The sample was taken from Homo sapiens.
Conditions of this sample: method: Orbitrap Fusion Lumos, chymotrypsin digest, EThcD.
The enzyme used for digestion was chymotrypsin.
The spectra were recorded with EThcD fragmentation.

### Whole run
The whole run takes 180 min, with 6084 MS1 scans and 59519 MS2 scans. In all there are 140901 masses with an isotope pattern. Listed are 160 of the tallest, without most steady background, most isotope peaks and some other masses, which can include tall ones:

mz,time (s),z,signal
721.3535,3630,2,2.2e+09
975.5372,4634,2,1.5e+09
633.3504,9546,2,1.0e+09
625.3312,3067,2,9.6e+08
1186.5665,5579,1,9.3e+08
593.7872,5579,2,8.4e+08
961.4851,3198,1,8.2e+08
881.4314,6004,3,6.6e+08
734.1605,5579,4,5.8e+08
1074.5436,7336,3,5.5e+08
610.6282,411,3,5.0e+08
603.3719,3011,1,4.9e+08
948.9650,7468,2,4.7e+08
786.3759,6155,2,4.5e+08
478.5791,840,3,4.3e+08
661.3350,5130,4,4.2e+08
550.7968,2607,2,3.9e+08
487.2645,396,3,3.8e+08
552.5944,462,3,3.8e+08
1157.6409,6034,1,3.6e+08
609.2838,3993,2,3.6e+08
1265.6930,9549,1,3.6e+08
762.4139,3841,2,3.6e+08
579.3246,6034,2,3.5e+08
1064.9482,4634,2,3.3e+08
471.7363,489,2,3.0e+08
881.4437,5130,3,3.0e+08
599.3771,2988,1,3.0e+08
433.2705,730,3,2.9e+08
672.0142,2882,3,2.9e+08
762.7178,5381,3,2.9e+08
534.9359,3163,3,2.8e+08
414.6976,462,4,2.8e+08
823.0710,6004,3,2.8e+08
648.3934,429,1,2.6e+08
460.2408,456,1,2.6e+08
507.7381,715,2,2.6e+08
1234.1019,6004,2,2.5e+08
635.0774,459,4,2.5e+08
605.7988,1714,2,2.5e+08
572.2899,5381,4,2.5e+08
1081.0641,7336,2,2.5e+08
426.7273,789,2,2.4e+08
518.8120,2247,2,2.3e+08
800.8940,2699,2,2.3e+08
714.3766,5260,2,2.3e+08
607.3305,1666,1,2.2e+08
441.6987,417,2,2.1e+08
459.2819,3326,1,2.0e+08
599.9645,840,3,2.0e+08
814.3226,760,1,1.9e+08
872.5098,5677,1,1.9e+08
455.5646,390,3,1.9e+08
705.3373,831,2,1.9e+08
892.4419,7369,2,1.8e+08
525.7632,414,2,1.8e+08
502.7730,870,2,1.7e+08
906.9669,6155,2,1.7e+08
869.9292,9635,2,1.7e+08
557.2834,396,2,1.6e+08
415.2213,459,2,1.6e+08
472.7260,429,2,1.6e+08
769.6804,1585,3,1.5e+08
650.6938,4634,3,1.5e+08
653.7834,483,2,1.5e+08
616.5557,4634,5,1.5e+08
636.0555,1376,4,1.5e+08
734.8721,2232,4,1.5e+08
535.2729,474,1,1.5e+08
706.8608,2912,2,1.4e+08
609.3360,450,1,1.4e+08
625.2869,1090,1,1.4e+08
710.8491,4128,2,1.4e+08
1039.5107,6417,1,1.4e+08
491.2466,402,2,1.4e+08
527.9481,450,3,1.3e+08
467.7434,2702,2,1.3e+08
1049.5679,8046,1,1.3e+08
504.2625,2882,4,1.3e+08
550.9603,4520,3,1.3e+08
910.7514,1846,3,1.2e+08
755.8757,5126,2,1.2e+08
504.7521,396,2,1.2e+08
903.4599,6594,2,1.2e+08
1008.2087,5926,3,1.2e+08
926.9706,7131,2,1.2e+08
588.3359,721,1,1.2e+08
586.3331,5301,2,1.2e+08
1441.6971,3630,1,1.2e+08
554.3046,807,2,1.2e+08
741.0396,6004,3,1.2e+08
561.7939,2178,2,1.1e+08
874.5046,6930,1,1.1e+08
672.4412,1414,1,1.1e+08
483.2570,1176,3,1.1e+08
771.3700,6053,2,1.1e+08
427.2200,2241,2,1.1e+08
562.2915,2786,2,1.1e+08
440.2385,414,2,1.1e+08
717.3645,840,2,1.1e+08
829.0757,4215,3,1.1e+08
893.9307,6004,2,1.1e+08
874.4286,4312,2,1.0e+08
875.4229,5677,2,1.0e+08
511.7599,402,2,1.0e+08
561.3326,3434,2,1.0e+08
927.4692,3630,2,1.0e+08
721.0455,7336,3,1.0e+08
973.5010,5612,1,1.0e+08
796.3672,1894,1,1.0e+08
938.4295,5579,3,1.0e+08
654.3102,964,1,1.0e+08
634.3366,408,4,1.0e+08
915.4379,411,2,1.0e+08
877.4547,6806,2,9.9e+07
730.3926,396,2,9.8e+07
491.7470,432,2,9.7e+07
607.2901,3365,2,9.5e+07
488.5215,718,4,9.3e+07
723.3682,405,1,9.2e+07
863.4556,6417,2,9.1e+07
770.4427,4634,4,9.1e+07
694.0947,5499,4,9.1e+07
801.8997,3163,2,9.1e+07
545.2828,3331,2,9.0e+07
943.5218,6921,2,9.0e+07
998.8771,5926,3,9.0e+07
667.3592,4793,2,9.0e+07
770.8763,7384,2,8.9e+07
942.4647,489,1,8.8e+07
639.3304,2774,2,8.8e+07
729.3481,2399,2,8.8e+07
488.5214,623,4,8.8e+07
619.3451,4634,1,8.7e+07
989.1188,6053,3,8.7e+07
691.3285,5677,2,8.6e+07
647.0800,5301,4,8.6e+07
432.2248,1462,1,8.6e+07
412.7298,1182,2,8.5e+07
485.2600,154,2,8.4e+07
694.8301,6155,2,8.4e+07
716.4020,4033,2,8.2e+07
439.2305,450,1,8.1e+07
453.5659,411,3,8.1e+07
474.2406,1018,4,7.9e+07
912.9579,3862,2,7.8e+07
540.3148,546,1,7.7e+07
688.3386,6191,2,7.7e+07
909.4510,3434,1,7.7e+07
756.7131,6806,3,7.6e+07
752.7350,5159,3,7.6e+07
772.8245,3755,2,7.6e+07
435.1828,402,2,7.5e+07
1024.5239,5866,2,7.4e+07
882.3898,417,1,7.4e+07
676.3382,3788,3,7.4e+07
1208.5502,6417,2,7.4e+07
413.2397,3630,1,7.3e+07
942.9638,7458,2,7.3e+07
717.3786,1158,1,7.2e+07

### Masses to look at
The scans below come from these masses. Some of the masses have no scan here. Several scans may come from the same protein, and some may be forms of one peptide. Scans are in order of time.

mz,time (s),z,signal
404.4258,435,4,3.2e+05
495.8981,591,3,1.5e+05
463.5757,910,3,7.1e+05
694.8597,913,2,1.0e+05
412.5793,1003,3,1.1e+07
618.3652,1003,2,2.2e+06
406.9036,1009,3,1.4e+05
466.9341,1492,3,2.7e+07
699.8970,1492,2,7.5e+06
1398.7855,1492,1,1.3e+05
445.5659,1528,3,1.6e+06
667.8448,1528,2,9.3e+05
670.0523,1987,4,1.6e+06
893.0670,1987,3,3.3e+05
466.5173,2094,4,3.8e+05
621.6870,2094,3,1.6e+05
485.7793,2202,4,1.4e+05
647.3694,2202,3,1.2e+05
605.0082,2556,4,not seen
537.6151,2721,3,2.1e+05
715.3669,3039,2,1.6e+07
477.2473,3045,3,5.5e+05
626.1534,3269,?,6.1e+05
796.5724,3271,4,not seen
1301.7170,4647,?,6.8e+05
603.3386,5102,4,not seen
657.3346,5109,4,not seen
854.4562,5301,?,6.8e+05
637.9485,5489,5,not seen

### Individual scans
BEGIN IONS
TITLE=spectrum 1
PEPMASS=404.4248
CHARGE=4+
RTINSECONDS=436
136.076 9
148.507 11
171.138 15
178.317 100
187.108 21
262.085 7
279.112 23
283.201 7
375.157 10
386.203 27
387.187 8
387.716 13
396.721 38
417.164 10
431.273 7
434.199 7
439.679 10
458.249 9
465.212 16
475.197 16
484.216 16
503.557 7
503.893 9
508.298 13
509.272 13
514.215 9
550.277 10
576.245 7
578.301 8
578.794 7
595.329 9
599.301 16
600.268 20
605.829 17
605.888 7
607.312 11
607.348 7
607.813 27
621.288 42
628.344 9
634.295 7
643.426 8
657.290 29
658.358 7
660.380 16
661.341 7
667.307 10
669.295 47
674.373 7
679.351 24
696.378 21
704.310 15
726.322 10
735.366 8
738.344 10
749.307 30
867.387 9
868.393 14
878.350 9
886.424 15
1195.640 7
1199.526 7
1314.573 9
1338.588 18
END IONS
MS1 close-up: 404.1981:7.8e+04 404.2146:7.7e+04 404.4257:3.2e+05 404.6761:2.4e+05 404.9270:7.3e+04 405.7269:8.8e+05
Labelled peaks:
- 669.295: z11(2+)
- 749.307: c6
- 657.290: c11(2+)
- 279.112: c2
- 600.268: c10(2+)
- 1338.588: z11+H
- 484.216: c12(3+)
- 465.212: c4
- 475.197: c8(2+)
- 868.393: z7+H
- 417.164: z3
- 667.307: z5
- 439.679: c7(2+)
- 375.157: c6(2+)
- 738.344: z6
- 867.387: z7
- 514.215: b9-H2O(2+)
- 878.350: c7
- 136.076: imm. Y
- 262.085: b2
- 576.245: z9(2+)
- 434.199: z7(2+)
- 1199.526: c10
Match: TC[+57.0215]SVM[+15.9949]HEALHNHY
Reliability: near certain

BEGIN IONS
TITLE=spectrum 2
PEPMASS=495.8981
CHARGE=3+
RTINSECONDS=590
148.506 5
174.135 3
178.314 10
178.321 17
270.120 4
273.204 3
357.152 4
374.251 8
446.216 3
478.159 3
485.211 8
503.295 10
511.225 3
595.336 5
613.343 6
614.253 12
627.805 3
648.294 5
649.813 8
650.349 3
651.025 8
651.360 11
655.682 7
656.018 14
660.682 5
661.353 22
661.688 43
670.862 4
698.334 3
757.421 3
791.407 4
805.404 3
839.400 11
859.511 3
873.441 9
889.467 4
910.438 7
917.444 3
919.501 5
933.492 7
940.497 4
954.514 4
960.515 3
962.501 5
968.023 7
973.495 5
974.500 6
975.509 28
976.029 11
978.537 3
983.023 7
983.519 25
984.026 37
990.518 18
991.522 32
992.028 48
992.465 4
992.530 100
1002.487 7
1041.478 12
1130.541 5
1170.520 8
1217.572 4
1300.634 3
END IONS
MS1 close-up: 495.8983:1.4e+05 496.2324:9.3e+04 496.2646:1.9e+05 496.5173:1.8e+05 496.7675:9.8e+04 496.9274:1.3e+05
Labelled peaks:
- 614.253: c5
- 1041.478: c9
- 839.400: c7
- 873.441: z7
- 1170.520: c10
- 485.211: c4
- 649.813: c11(2+)
- 1002.487: z8
- 910.438: c8
- 1130.541: z9
- 648.294: z5
- 1217.572: z10
- 357.152: c3
- 270.120: c2
- 889.467: y7
- 446.216: z3
Match: HDSQEKPAMEKW
Reliability: near certain
From: IgGFc-binding protein (FCGBP, Q9Y6R7)

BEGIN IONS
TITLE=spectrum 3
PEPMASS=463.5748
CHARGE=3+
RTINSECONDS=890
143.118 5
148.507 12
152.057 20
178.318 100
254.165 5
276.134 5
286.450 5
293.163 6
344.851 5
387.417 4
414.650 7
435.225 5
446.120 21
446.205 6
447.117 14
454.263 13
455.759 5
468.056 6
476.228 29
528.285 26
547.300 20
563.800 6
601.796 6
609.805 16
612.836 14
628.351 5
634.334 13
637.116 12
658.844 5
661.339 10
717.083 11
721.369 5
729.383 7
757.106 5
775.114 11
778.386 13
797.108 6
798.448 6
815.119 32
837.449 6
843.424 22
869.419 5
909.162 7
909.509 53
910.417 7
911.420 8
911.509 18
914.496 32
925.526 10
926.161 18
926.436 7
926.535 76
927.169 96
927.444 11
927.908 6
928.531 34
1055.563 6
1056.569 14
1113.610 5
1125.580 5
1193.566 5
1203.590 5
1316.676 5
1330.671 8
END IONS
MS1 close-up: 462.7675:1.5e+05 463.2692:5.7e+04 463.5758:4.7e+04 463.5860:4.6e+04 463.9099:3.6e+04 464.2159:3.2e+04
Labelled peaks:
- 914.496: z8
- 476.228: c5
- 843.424: c8
- 547.300: z5
- 609.805: y11(2+)
- 612.836: c12(2+)
- 661.339: z6
- 729.383: c7
- 601.796: z11(2+)
- 1316.676: z12+H
- 1203.590: z11+H
- 143.118: a2
- 435.225: y4
Match: GLGC[+57.0215]ARPNKPGVY
Reliability: near certain
From: Plasminogen (PLG, P00747) (or a close relative)

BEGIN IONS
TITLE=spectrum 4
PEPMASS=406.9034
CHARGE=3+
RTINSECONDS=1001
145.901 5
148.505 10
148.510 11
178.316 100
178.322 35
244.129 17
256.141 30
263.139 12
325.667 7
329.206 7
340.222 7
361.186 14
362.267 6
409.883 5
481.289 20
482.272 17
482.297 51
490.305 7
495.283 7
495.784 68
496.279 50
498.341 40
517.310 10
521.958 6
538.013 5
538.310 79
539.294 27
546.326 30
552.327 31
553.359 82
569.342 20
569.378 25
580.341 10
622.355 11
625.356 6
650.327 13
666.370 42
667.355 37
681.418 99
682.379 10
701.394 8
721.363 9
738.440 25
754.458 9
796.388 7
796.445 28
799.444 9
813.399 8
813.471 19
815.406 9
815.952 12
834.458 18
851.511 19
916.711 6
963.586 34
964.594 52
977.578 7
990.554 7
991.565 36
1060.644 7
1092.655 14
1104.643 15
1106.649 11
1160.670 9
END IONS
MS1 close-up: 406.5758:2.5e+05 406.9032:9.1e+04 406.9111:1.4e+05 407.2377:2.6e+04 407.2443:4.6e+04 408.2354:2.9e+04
Labelled peaks:
- 681.418: z6
- 553.359: z5
- 964.594: z9+H
- 482.297: z9(2+)
- 496.279: c9(2+)
- 498.341: y4
- 667.355: c6
- 963.586: z9
- 546.326: z10(2+)
- 539.294: c5
- 738.440: z7
- 569.378: y5
- 851.511: y8
- 482.272: c4
- 1092.655: z10+H
- 361.186: b7(2+)
- 650.327: b6
- 754.458: y7
- 721.363: b7
- 325.667: b6(2+)
- 490.305: y9(2+)
Match: [-17.0265]-QQKPGQAPRLL
Reliability: near certain
From: Immunoglobulin kappa variable 3-20 (IGKV3-20, P01619) (or a close relative)

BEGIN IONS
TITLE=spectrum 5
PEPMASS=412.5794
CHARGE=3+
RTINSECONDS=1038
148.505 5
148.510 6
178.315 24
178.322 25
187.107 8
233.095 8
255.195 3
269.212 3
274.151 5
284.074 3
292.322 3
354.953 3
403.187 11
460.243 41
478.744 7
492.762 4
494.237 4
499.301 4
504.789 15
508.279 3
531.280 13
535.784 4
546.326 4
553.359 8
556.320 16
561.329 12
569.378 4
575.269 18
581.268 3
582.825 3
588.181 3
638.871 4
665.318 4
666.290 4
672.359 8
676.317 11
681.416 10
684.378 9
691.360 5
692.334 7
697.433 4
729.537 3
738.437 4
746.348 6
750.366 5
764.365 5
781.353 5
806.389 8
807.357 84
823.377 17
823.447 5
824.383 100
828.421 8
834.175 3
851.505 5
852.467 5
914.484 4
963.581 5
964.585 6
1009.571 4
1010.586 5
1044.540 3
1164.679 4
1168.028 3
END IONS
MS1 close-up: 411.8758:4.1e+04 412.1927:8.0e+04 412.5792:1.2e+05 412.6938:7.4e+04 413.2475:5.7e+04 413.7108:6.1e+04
Compared with scan 4, the neutral mass is about 17.03 Da heavier. Shared peaks include scan 4's y5, y8, z5, z6, z7, z9 and z10(2+). Moved by the same mass, divided by the ion's charge: scan 4's c4 to 499.301, c5 to 556.320, c6 to 684.378, c9(2+) to 504.789.
Labelled peaks:
- 556.320: c5
- 504.789: c9(2+)
- 561.329: c10(2+)
- 681.416: z6
- 684.378: c6
- 553.359: z5
- 964.585: z9 M+1
- 963.581: z9
- 274.151: c2
- 852.467: c8
- 851.505: y8
- 697.433: y6
- 499.301: c4
- 738.437: z7
- 546.326: z10(2+)
- 569.378: y5
Match: QQKPGQAPRLL
Reliability: near certain
From: Immunoglobulin kappa variable 3-20 (IGKV3-20, P01619) (or a close relative)

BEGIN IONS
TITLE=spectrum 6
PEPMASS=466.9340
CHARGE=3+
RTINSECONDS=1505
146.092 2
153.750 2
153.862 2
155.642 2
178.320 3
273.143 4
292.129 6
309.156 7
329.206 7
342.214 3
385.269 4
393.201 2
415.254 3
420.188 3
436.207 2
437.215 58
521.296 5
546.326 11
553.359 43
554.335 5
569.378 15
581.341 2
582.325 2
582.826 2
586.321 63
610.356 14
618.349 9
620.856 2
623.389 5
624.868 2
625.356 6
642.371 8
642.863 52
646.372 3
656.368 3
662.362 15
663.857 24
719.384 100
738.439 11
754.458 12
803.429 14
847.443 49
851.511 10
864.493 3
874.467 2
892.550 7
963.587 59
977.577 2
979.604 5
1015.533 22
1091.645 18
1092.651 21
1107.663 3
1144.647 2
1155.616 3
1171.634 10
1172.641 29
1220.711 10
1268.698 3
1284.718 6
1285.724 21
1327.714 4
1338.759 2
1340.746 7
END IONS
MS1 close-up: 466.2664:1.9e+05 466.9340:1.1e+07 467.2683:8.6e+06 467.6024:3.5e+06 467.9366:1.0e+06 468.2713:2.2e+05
Compared with scan 5, this peptide measures about 163.06 Da heavier. The peaks in common include scan 5's y5, y8, z5, z7, z9 and z10(2+). Shifted by that mass: scan 5's c2 to 437.215 (c3 here), c4 to 662.362 (c5 here), c5 to 719.384 (c6 here), c6 to 847.443 (c7 here), c8 to 1015.533 (c9 here).
Labelled peaks:
- 719.384: c6
- 586.321: c10(2+)
- 963.587: z9
- 437.215: c3
- 642.863: c11(2+)
- 847.443: c7
- 553.359: z5
- 1015.533: c9
- 1092.651: z10+H
- 1091.645: z10
- 569.378: y5
- 662.362: c5
- 610.356: z11(2+)
- 754.458: y7
- 738.439: z7
- 546.326: z10(2+)
- 1220.711: z11+H
- 851.511: y8
- 1171.634: c10
- 309.156: c2
- 292.129: b2
- 1284.718: c11
- 554.335: y10(2+)
- 979.604: y9
- 385.269: z3
- 1107.663: y10
- 420.188: b3
- 436.207: c3-H
Match: YQQKPGQAPRLL
Reliability: near certain
From: Immunoglobulin kappa variable 3-20 (IGKV3-20, P01619) (or a close relative)

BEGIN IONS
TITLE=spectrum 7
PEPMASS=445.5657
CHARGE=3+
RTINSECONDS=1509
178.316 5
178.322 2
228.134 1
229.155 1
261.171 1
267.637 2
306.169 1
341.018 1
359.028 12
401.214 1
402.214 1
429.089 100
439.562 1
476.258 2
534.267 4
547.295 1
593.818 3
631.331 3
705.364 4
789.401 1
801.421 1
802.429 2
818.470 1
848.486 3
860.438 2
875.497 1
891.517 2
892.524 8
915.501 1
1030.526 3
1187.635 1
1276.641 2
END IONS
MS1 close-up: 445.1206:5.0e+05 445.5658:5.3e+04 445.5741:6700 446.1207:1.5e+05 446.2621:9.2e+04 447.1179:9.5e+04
Labelled peaks:
- 534.267: y4
- 705.364: c8
- 631.331: z5
- 1030.526: c11
- 593.818: c12(2+)
- 860.438: z8
- 267.637: y4(2+)
- 476.258: c5
- 306.169: z2
- 547.295: c6
- 915.501: c10
- 401.214: b9(2+)
- 439.562: prec-H2O(3+)
- 789.401: z7
- 801.421: b9
Match: GASSRATGIPDRF
Reliability: near certain
From: Immunoglobulin kappa variable 3-20 (IGKV3-20, P01619)

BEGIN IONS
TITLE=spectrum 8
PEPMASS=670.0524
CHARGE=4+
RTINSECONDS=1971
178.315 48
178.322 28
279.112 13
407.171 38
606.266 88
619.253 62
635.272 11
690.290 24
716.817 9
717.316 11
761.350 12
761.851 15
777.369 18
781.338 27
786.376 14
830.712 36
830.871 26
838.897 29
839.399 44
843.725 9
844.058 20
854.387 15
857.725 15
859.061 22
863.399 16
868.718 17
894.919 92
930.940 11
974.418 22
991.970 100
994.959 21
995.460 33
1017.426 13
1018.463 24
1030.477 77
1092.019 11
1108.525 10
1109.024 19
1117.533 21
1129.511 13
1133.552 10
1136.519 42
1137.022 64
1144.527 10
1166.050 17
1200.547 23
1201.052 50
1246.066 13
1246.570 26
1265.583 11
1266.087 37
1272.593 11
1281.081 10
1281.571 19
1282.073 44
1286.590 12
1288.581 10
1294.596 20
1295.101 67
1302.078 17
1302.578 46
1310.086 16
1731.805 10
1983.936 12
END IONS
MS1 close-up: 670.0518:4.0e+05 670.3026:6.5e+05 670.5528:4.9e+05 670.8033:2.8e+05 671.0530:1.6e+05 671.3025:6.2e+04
Labelled peaks:
- 894.919: c16(2+)
- 606.266: c6
- 1030.477: c19(2+)
- 1137.022: z20(2+) M+1
- 619.253: z4
- 1201.052: z21(2+) M+1
- 839.399: y13(2+)
- 1136.519: z20(2+)
- 407.171: c3
- 830.712: c22(3+)
- 995.460: c18(2+) M+1
- 781.338: c14(2+)
- 1246.570: z10
- 830.871: c15(2+)
- 1018.463: z8
- 690.290: z5
- 1200.547: z21(2+)
- 1117.533: z9
- 994.959: c18(2+)
- 1109.024: c20(2+) M+1
- 777.369: c21(3+)
- 761.851: y12(2+) M+1
- 279.112: c2
- 1017.426: c10
- 761.350: y12(2+)
- 1272.593: c12
- 717.316: c13(2+) M+1
- 635.272: y4
- 1108.525: c20(2+)
- 1288.581: y22(2+)
- 1133.552: y9
- 1144.527: y20(2+)
- 716.817: c13(2+)
Match: TC[+57.0215]QAAGC[+57.0215]PPGRVC[+57.0215]EVKAEARNC[+57.0215]W
Reliability: near certain
From: IgGFc-binding protein (FCGBP, Q9Y6R7)

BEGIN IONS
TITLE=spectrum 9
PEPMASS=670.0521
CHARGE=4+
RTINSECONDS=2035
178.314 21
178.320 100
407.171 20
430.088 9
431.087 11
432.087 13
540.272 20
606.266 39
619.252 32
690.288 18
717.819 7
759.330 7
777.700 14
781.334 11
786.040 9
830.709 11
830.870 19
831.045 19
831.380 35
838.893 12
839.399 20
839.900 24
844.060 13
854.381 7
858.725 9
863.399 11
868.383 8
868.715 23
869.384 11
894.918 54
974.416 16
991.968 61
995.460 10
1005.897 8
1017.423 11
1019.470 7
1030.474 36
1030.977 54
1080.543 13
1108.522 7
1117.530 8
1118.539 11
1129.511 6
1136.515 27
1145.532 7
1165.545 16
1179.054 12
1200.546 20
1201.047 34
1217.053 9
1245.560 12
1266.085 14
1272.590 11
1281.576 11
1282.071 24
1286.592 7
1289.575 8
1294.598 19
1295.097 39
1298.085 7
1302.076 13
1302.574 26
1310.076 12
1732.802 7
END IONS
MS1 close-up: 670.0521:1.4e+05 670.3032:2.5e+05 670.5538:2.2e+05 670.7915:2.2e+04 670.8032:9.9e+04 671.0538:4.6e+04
Same precursor as scan 8. Shared peaks include scan 8's c20(2+), c22(3+), y13(2+), z4, z5, z9, z20(2+) and z21(2+).
Labelled peaks:
- 1030.977: c19(2+) M+1
- 894.918: c16(2+)
- 606.266: c6
- 1030.474: c19(2+)
- 831.380: c22(3+) M+2
- 1201.047: z21(2+) M+1
- 619.252: z4
- 1136.515: z20(2+)
- 839.900: y13(2+) M+1
- 407.171: c3
- 839.399: y13(2+)
- 1200.546: z21(2+)
- 830.870: c15(2+)
- 831.045: c22(3+) M+1
- 690.288: z5
- 1165.545: c21(2+)
- 1245.560: c22(2+)
- 781.334: c14(2+)
- 1118.539: z9+H
- 1017.423: c10
- 1272.590: c12
- 830.709: c22(3+)
- 1117.530: z9
- 1108.522: c20(2+)
- 1019.470: z8+H
Match: TC[+57.0215]QAAGC[+57.0215]PPGRVC[+57.0215]EVKAEARNC[+57.0215]W
Reliability: near certain
From: IgGFc-binding protein (FCGBP, Q9Y6R7)

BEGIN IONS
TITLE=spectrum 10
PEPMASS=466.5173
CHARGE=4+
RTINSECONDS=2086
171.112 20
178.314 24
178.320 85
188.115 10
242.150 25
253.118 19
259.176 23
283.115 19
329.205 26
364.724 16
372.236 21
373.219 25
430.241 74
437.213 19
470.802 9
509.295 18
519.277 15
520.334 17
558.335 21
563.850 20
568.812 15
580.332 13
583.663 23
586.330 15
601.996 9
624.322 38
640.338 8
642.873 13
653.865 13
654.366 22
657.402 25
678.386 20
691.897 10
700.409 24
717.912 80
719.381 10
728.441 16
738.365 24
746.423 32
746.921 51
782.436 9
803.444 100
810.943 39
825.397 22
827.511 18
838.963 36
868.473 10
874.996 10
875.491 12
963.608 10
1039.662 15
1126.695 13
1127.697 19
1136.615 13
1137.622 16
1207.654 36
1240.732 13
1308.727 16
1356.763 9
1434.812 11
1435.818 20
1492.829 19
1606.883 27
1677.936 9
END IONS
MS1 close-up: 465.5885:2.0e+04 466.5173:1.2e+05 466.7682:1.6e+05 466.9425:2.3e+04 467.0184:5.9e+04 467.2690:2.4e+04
Labelled peaks:
- 803.444: z16(2+)
- 717.912: z14(2+)
- 430.241: c5
- 746.921: c15(2+)
- 810.943: c17(2+)
- 624.322: z6
- 838.963: z17(2+)
- 1207.654: z12
- 746.423: z15(2+)
- 1606.883: z16+H
- 329.205: c7(2+)
- 242.150: b3
- 373.219: c4
- 657.402: c7
- 738.365: z7
- 583.663: c18(3+)
- 259.176: c3
- 825.397: z8
- 558.335: c6
- 372.236: z4
- 678.386: c14(2+)
- 563.850: c12(2+)
- 171.112: b2
- 1435.818: z14+H
- 1492.829: c15
- 827.511: c9
- 509.295: z5
- 520.334: c11(2+)
- 364.724: c8(2+)
- 728.441: c8
- 1137.622: z11+H
- 1039.662: c11
- 568.812: z11(2+)
- 519.277: z10(2+)
- 1126.695: c12
- 653.865: z13(2+)
- 1136.615: z11
- 1240.732: c13
- 875.491: y18(2+)
- 1434.812: z14
- 874.996: c18(2+)
- 1677.936: z17+H
- 470.802: c10(2+)
- 782.436: c16(2+)
- 640.338: y6
Match: LGANGKVAVIVSNDHAGKL
Reliability: near certain
From: IgGFc-binding protein (FCGBP, Q9Y6R7)

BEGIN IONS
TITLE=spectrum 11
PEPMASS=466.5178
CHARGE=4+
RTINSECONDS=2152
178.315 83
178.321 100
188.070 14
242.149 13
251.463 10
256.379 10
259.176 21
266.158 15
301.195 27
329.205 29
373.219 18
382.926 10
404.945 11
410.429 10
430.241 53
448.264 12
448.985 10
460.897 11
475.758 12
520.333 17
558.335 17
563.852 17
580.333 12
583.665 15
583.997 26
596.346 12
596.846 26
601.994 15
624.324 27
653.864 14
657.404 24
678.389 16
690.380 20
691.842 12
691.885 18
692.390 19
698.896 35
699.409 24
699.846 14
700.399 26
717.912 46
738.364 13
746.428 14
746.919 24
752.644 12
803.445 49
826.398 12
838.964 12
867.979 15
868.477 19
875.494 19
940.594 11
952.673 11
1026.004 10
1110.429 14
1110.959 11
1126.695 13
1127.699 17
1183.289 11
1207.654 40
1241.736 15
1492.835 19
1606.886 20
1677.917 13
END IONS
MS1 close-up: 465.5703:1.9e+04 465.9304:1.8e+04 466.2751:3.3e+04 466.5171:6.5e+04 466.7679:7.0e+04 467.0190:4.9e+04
Same precursor as scan 10. Shared peaks include scan 10's z6, z7, z12, z13(2+), z14(2+), z15(2+), z16(2+) and z17(2+).
Labelled peaks:
- 430.241: c5
- 803.445: z16(2+)
- 717.912: z14(2+)
- 1207.654: z12
- 329.205: c7(2+)
- 624.324: z6
- 583.997: y18(3+)
- 746.919: c15(2+)
- 657.404: c7
- 259.176: c3
- 1606.886: z16+H
- 1492.835: c15
- 373.219: c4
- 520.333: c11(2+)
- 558.335: c6
- 563.852: c12(2+)
- 1127.699: c12 M+1
- 678.389: c14(2+)
- 583.665: c18(3+)
- 746.428: z15(2+)
- 653.864: z13(2+)
- 738.364: z7
- 242.149: b3
- 1126.695: c12
- 838.964: z17(2+)
- 940.594: c10
Match: LGANGKVAVIVSNDHAGKL
Reliability: near certain
From: IgGFc-binding protein (FCGBP, Q9Y6R7)

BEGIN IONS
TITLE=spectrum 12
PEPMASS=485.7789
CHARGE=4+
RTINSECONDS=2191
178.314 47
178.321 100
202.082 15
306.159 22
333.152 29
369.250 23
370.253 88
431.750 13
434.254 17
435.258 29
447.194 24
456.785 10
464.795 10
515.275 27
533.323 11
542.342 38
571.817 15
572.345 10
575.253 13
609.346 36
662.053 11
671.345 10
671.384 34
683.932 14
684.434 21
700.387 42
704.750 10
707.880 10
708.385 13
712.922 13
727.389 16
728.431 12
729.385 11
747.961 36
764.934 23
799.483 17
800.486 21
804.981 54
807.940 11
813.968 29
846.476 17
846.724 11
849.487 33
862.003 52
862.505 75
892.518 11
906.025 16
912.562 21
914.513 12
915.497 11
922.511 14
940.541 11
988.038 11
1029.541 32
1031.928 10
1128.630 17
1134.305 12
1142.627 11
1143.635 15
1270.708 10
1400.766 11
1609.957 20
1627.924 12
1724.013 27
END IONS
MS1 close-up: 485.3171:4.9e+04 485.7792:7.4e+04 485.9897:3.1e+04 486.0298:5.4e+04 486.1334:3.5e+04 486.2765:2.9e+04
Labelled peaks:
- 862.505: z15(2+) M+1
- 804.981: z14(2+)
- 862.003: z15(2+)
- 700.387: c12(2+)
- 542.342: z5
- 747.961: z13(2+)
- 671.384: z6
- 849.487: c15(2+)
- 1029.541: c9
- 813.968: c14(2+)
- 333.152: c3
- 515.275: c9(2+)
- 1724.013: z15+H
- 447.194: c4
- 684.434: z12(2+) M+1
- 912.562: z8
- 800.486: z7+H
- 1609.957: z14+H
- 799.483: z7
- 1143.635: c10 M+1
- 571.817: c10(2+)
- 202.082: b2
- 683.932: z12(2+)
- 575.253: c5
- 1142.627: c10
- 915.497: c8
- 464.795: y8(2+)
- 456.785: z8(2+)
Match: NSNNQKIVNLKEKVAQL
Reliability: near certain
From: Fibrinogen gamma chain (FGG, P02679)

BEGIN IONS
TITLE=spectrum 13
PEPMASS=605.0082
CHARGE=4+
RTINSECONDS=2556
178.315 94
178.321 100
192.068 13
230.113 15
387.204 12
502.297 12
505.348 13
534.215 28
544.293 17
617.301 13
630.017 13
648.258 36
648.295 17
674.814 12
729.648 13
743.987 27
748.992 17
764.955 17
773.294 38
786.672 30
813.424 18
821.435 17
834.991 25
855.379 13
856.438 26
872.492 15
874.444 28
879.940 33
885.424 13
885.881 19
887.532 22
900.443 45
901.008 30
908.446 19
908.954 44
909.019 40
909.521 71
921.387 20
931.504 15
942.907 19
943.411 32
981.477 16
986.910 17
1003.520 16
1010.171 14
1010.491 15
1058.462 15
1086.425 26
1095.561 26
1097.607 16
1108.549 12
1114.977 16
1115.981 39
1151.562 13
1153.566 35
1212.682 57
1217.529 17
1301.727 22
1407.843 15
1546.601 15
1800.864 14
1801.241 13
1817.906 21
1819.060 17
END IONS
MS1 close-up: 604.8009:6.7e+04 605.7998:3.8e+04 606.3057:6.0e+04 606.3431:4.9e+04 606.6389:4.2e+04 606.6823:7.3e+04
Labelled peaks:
- 773.294: c13(2+)
- 648.258: c6
- 943.411: z15(2+) M+1
- 534.215: c5
- 874.444: z7+H
- 743.987: c19(3+)
- 1086.425: c9
- 921.387: c16(2+)
- 942.907: z15(2+)
- 748.992: y18(3+)
- 986.910: c17(2+)
- 648.295: z5
- 1114.977: z18(2+)
- 617.301: y10(2+)
- 674.814: y11(2+)
Match: DGDQTNDWHDSQEKPAMEKW
Reliability: near certain
From: IgGFc-binding protein (FCGBP, Q9Y6R7)

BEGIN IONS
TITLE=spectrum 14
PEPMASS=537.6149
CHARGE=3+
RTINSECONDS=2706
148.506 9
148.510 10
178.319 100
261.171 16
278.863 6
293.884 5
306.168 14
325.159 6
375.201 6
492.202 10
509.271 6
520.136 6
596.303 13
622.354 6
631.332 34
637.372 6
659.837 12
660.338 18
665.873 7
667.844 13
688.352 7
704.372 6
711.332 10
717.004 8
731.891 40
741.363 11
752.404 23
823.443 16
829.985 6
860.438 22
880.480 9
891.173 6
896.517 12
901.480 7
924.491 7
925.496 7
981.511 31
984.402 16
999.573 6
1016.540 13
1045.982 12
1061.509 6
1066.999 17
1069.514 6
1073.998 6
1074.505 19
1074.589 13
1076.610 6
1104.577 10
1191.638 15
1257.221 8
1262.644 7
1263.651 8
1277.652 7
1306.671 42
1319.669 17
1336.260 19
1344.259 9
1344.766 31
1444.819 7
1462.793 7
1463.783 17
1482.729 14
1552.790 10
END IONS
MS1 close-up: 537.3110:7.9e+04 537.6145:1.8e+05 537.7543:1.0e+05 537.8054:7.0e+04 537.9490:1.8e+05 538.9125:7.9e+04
Relative to scan 7, the neutral mass is about 276.15 Da heavier. The peaks in common include that scan's z2, z5 and z8. Moved by the same mass: scan 7's c5 to 752.404 (c7 here), c6 to 823.443 (c8 here), c8 to 981.511 (c10 here), c10 to 1191.638 (c12 here), c11 to 1306.671 (c13 here).
Labelled peaks:
- 1306.671: c13
- 731.891: c14(2+)
- 631.332: z5
- 981.511: c10
- 752.404: c7
- 860.438: z8
- 660.338: z13(2+) M+1
- 1319.669: z13+H
- 823.443: c8
- 1191.638: c12
- 1482.729: z14+H
- 306.168: z2
- 667.844: y13(2+)
- 1016.540: z9
- 596.303: c6
- 659.837: z13(2+)
- 741.363: z14(2+)
- 1104.577: z10+H
- 1263.651: z12+H M+1
- 1277.652: y12
- 925.496: c9 M+1
- 1262.644: z12+H
- 688.352: z6
- 924.491: c9
- 509.271: c5
- 704.372: y6
Match: IYGASSRATGIPDRF
Reliability: near certain
From: Immunoglobulin kappa variable 3-20 (IGKV3-20, P01619)

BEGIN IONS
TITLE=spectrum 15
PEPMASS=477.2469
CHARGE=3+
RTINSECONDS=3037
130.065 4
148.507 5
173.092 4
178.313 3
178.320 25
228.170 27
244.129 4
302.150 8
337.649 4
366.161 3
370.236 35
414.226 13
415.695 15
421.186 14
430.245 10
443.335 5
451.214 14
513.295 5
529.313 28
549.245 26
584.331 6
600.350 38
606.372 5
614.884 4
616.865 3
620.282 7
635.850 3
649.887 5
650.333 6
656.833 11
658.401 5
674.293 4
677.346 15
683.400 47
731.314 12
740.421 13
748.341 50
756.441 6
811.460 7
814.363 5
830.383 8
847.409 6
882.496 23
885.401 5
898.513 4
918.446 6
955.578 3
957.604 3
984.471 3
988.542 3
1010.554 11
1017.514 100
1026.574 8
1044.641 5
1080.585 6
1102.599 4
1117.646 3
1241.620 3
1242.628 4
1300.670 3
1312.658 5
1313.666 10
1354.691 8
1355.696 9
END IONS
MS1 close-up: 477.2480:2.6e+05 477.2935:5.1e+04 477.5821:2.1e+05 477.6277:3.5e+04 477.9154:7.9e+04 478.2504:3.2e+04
Labelled peaks:
- 1017.514: c11
- 748.341: c8
- 683.400: z6
- 600.350: y5
- 529.313: y4
- 228.170: internal-VK
- 549.245: c5
- 882.496: z9
- 421.186: c4
- 414.226: z3
- 740.421: z7
- 731.314: b8
- 1010.554: z10
- 656.833: z13(2+)
- 1313.666: z13+H
- 430.245: y3
- 1026.574: y10
- 302.150: y2
- 830.383: b9
- 620.282: c6
- 811.460: z8
- 584.331: z5
- 756.441: y7
- 847.409: c9
- 918.446: c10
- 1312.658: z13
- 513.295: z4
- 173.092: b2
- 244.129: b3
- 898.513: y9
- 674.293: b7
- 1242.628: z12+H
- 1241.620: z12
Match: TAAC[+57.0215]QAAGVAVKPW
Reliability: near certain
From: IgGFc-binding protein (FCGBP, Q9Y6R7)

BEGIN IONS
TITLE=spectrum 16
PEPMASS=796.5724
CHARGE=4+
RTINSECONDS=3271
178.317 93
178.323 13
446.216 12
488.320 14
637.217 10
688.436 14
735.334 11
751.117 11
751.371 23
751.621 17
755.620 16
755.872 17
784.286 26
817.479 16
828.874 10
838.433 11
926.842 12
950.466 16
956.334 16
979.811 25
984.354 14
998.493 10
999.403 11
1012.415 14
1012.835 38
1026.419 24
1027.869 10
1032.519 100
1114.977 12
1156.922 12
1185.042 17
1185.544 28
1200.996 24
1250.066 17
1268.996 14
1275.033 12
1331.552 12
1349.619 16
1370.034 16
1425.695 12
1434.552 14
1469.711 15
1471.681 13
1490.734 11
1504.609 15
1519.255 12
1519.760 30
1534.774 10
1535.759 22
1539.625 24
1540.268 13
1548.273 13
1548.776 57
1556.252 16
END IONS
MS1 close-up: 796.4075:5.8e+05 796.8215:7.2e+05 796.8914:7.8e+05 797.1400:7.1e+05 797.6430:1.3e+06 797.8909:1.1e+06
Relative to scan 13, this peptide measures about 766.26 Da heavier. Recurring here: that scan's z18(2+). Shifted by that mass, divided by the ion's charge: that scan's c17(2+) to 1370.034 (c24(2+) here), c19(3+) to 999.403 (c26(3+) here).
Labelled peaks:
- 784.286: c7
- 1200.996: z20(2+)
- 956.334: c9
- 1370.034: c24(2+)
- 1434.552: c25(2+)
- 984.354: c17(2+)
- 1268.996: c22(2+)
- 926.842: c16(2+)
- 1331.552: z22(2+)
- 446.216: z3
- 1114.977: z18(2+)
- 735.334: z12(2+)
- 999.403: c26(3+)
- 637.217: c6
- 1027.869: c18(2+)
Match: C[+57.0215]GAC[+57.0215]GNFDGDQTNDWHDSQEKPAMEKW
Reliability: very likely
From: IgGFc-binding protein (FCGBP, Q9Y6R7)

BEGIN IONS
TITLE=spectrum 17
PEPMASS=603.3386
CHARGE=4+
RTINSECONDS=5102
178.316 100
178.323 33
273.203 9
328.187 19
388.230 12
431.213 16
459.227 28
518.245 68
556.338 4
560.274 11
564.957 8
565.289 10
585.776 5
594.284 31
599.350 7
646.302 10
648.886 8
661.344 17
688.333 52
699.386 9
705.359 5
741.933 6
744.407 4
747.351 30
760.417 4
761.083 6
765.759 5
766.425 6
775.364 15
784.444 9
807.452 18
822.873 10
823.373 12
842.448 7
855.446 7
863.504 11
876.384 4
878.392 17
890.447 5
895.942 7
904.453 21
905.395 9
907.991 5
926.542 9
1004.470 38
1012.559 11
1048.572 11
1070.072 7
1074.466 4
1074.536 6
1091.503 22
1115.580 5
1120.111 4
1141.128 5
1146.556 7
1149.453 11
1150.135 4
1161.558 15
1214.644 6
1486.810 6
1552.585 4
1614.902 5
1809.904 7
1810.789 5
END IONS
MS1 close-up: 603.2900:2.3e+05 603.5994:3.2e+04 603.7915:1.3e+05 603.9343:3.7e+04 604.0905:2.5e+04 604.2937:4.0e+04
Labelled peaks:
- 807.452: z16(2+)
- 388.230: c3
- 1048.572: c20(2+)
- 1012.559: z20(2+)
- 863.504: c16(2+)
- 926.542: c8
- 273.203: c2
- 699.386: c20(3+)
- 648.886: c12(2+)
- 1070.072: z21(2+)
- 599.350: c11(2+)
- 842.448: z8
- 1486.810: z15+H
- 1214.644: z12
- 741.933: c14(2+)
- 1614.902: z16+H
- 1115.580: z11
- 760.417: b22(3+)
Match: RVDLPAEKLASVSVSRTPDGSLL
Reliability: near certain
From: IgGFc-binding protein (FCGBP, Q9Y6R7)

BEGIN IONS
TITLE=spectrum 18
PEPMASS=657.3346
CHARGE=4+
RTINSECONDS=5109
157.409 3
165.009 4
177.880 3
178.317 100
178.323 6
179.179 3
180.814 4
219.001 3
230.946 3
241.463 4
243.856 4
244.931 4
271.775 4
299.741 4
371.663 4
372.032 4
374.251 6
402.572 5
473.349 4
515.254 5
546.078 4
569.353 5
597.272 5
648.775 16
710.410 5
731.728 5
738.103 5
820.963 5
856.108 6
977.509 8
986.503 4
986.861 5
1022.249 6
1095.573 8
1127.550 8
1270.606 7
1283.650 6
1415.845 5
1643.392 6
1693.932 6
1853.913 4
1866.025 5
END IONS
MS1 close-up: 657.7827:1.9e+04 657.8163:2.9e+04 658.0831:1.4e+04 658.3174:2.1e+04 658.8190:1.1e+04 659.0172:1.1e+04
Labelled peaks: nothing assigned
Match: none found

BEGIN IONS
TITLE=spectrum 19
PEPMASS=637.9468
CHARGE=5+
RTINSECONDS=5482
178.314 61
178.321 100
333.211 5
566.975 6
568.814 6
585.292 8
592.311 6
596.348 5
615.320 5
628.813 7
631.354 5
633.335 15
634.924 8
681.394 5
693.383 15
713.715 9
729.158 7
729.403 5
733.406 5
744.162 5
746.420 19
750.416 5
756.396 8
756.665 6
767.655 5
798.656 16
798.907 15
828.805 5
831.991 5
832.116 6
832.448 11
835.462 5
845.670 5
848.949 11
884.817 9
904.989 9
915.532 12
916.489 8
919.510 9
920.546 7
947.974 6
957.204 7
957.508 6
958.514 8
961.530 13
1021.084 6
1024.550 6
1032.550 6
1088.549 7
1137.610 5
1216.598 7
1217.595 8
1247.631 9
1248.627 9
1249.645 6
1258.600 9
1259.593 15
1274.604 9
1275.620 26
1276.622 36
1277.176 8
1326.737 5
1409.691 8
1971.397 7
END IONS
Labelled peaks:
- 746.420: c13(2+)
- 693.383: c6
- 633.335: c11(2+)
- 961.530: z16(2+)
- 915.532: c16(2+)
- 832.448: z21(3+) M+1
- 904.989: z15(2+)
- 1248.627: b11
- 756.396: z19(3+)
- 920.546: c8
- 832.116: z21(3+)
- 568.814: c10(2+)
- 1021.084: c18(2+)
Match: FAGFPRKVESELIKPINPRLDGC[+57.0215]IRSW
Reliability: very likely
From: Vitamin K-dependent protein S (PROS1, P07225)

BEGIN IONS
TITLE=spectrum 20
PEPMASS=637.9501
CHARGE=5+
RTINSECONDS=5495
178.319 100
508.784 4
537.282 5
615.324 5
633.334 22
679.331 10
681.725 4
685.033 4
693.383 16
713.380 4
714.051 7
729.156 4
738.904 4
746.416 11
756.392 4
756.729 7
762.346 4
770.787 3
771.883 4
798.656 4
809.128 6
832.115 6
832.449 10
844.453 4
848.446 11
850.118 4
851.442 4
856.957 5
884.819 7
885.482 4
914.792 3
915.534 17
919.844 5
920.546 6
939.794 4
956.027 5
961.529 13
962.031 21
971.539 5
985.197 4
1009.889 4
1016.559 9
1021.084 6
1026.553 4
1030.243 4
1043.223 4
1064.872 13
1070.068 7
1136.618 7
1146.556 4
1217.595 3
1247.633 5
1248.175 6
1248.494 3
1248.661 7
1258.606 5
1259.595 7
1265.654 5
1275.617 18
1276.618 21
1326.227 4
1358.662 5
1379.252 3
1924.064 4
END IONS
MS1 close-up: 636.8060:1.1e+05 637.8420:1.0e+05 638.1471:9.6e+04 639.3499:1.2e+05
Same precursor as scan 19 and at about the same time. Recurring here: scan 19's c8, c11(2+), c13(2+), c16(2+), c18(2+), z16(2+), z19(3+) and z21(3+).
Labelled peaks:
- 633.334: c11(2+)
- 962.031: z16(2+) M+1
- 915.534: c16(2+)
- 693.383: c6
- 961.529: z16(2+)
- 848.446: z14(2+)
- 746.416: c13(2+)
- 832.449: z21(3+) M+1
- 679.331: z11(2+)
- 1136.618: c10
- 756.729: z19(3+) M+1
- 1021.084: c18(2+)
- 832.115: z21(3+)
- 920.546: c8
- 809.128: c21(3+)
- 537.282: c5
- 1265.654: c11
- 1358.662: z11+H
- 756.392: z19(3+)
- 713.380: z18(3+)
- 1146.556: z9
- 762.346: z6
- 770.787: c20(3+)
Match: FAGFPRKVESELIKPINPRLDGC[+57.0215]IRSW
Reliability: very likely
From: Vitamin K-dependent protein S (PROS1, P07225)

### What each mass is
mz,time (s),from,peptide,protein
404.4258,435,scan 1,TC[+57.0215]SVM[+15.9949]HEALHNHY,-
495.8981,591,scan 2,HDSQEKPAMEKW,FCGBP
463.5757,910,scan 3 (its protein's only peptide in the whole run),GLGC[+57.0215]ARPNKPGVY,PLG (or a close relative) (rests on one peptide)
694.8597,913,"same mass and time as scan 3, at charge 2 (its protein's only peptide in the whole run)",GLGC[+57.0215]ARPNKPGVY,PLG (or a close relative) (rests on one peptide)
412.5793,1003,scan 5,QQKPGQAPRLL,IGKV3-20 (or a close relative)
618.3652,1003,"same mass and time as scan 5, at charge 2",QQKPGQAPRLL,IGKV3-20 (or a close relative)
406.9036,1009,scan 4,[-17.0265]-QQKPGQAPRLL,IGKV3-20 (or a close relative)
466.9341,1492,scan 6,YQQKPGQAPRLL,IGKV3-20 (or a close relative)
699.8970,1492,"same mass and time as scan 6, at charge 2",YQQKPGQAPRLL,IGKV3-20 (or a close relative)
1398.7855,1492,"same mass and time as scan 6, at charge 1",YQQKPGQAPRLL,IGKV3-20 (or a close relative)
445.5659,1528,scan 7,GASSRATGIPDRF,IGKV3-20
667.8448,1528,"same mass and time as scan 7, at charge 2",GASSRATGIPDRF,IGKV3-20
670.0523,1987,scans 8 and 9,TC[+57.0215]QAAGC[+57.0215]PPGRVC[+57.0215]EVKAEARNC[+57.0215]W,FCGBP
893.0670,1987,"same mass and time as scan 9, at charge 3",TC[+57.0215]QAAGC[+57.0215]PPGRVC[+57.0215]EVKAEARNC[+57.0215]W,FCGBP
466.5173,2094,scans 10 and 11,LGANGKVAVIVSNDHAGKL,FCGBP
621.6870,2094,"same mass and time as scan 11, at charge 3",LGANGKVAVIVSNDHAGKL,FCGBP
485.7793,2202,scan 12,NSNNQKIVNLKEKVAQL,FGG
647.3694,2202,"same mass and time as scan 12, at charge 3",NSNNQKIVNLKEKVAQL,FGG
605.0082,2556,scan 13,DGDQTNDWHDSQEKPAMEKW,FCGBP
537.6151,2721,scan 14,IYGASSRATGIPDRF,IGKV3-20
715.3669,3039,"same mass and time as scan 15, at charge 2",TAAC[+57.0215]QAAGVAVKPW,FCGBP
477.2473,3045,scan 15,TAAC[+57.0215]QAAGVAVKPW,FCGBP
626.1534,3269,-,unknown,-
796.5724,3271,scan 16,C[+57.0215]GAC[+57.0215]GNFDGDQTNDWHDSQEKPAMEKW,FCGBP
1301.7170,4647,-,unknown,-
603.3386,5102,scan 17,RVDLPAEKLASVSVSRTPDGSLL,FCGBP
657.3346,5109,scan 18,unknown,-
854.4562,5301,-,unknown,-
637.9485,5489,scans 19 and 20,FAGFPRKVESELIKPINPRLDGC[+57.0215]IRSW,PROS1

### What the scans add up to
- Scans 2, 8, 9, 10, 11, 13, 15, 16 and 17: 7 peptides of IgGFc-binding protein (FCGBP, Q9Y6R7). These scans cover residues 5098-5111, 5207-5229, 5317-5339 and 5350-5395 of its 5405 residues.
- Scans 4, 5, 6, 7 and 14: 4 peptides of Immunoglobulin kappa variable 3-20 (IGKV3-20, P01619). These scans cover residues 57-83 of its 116 residues. 2 of the peptides could also come from a close relative.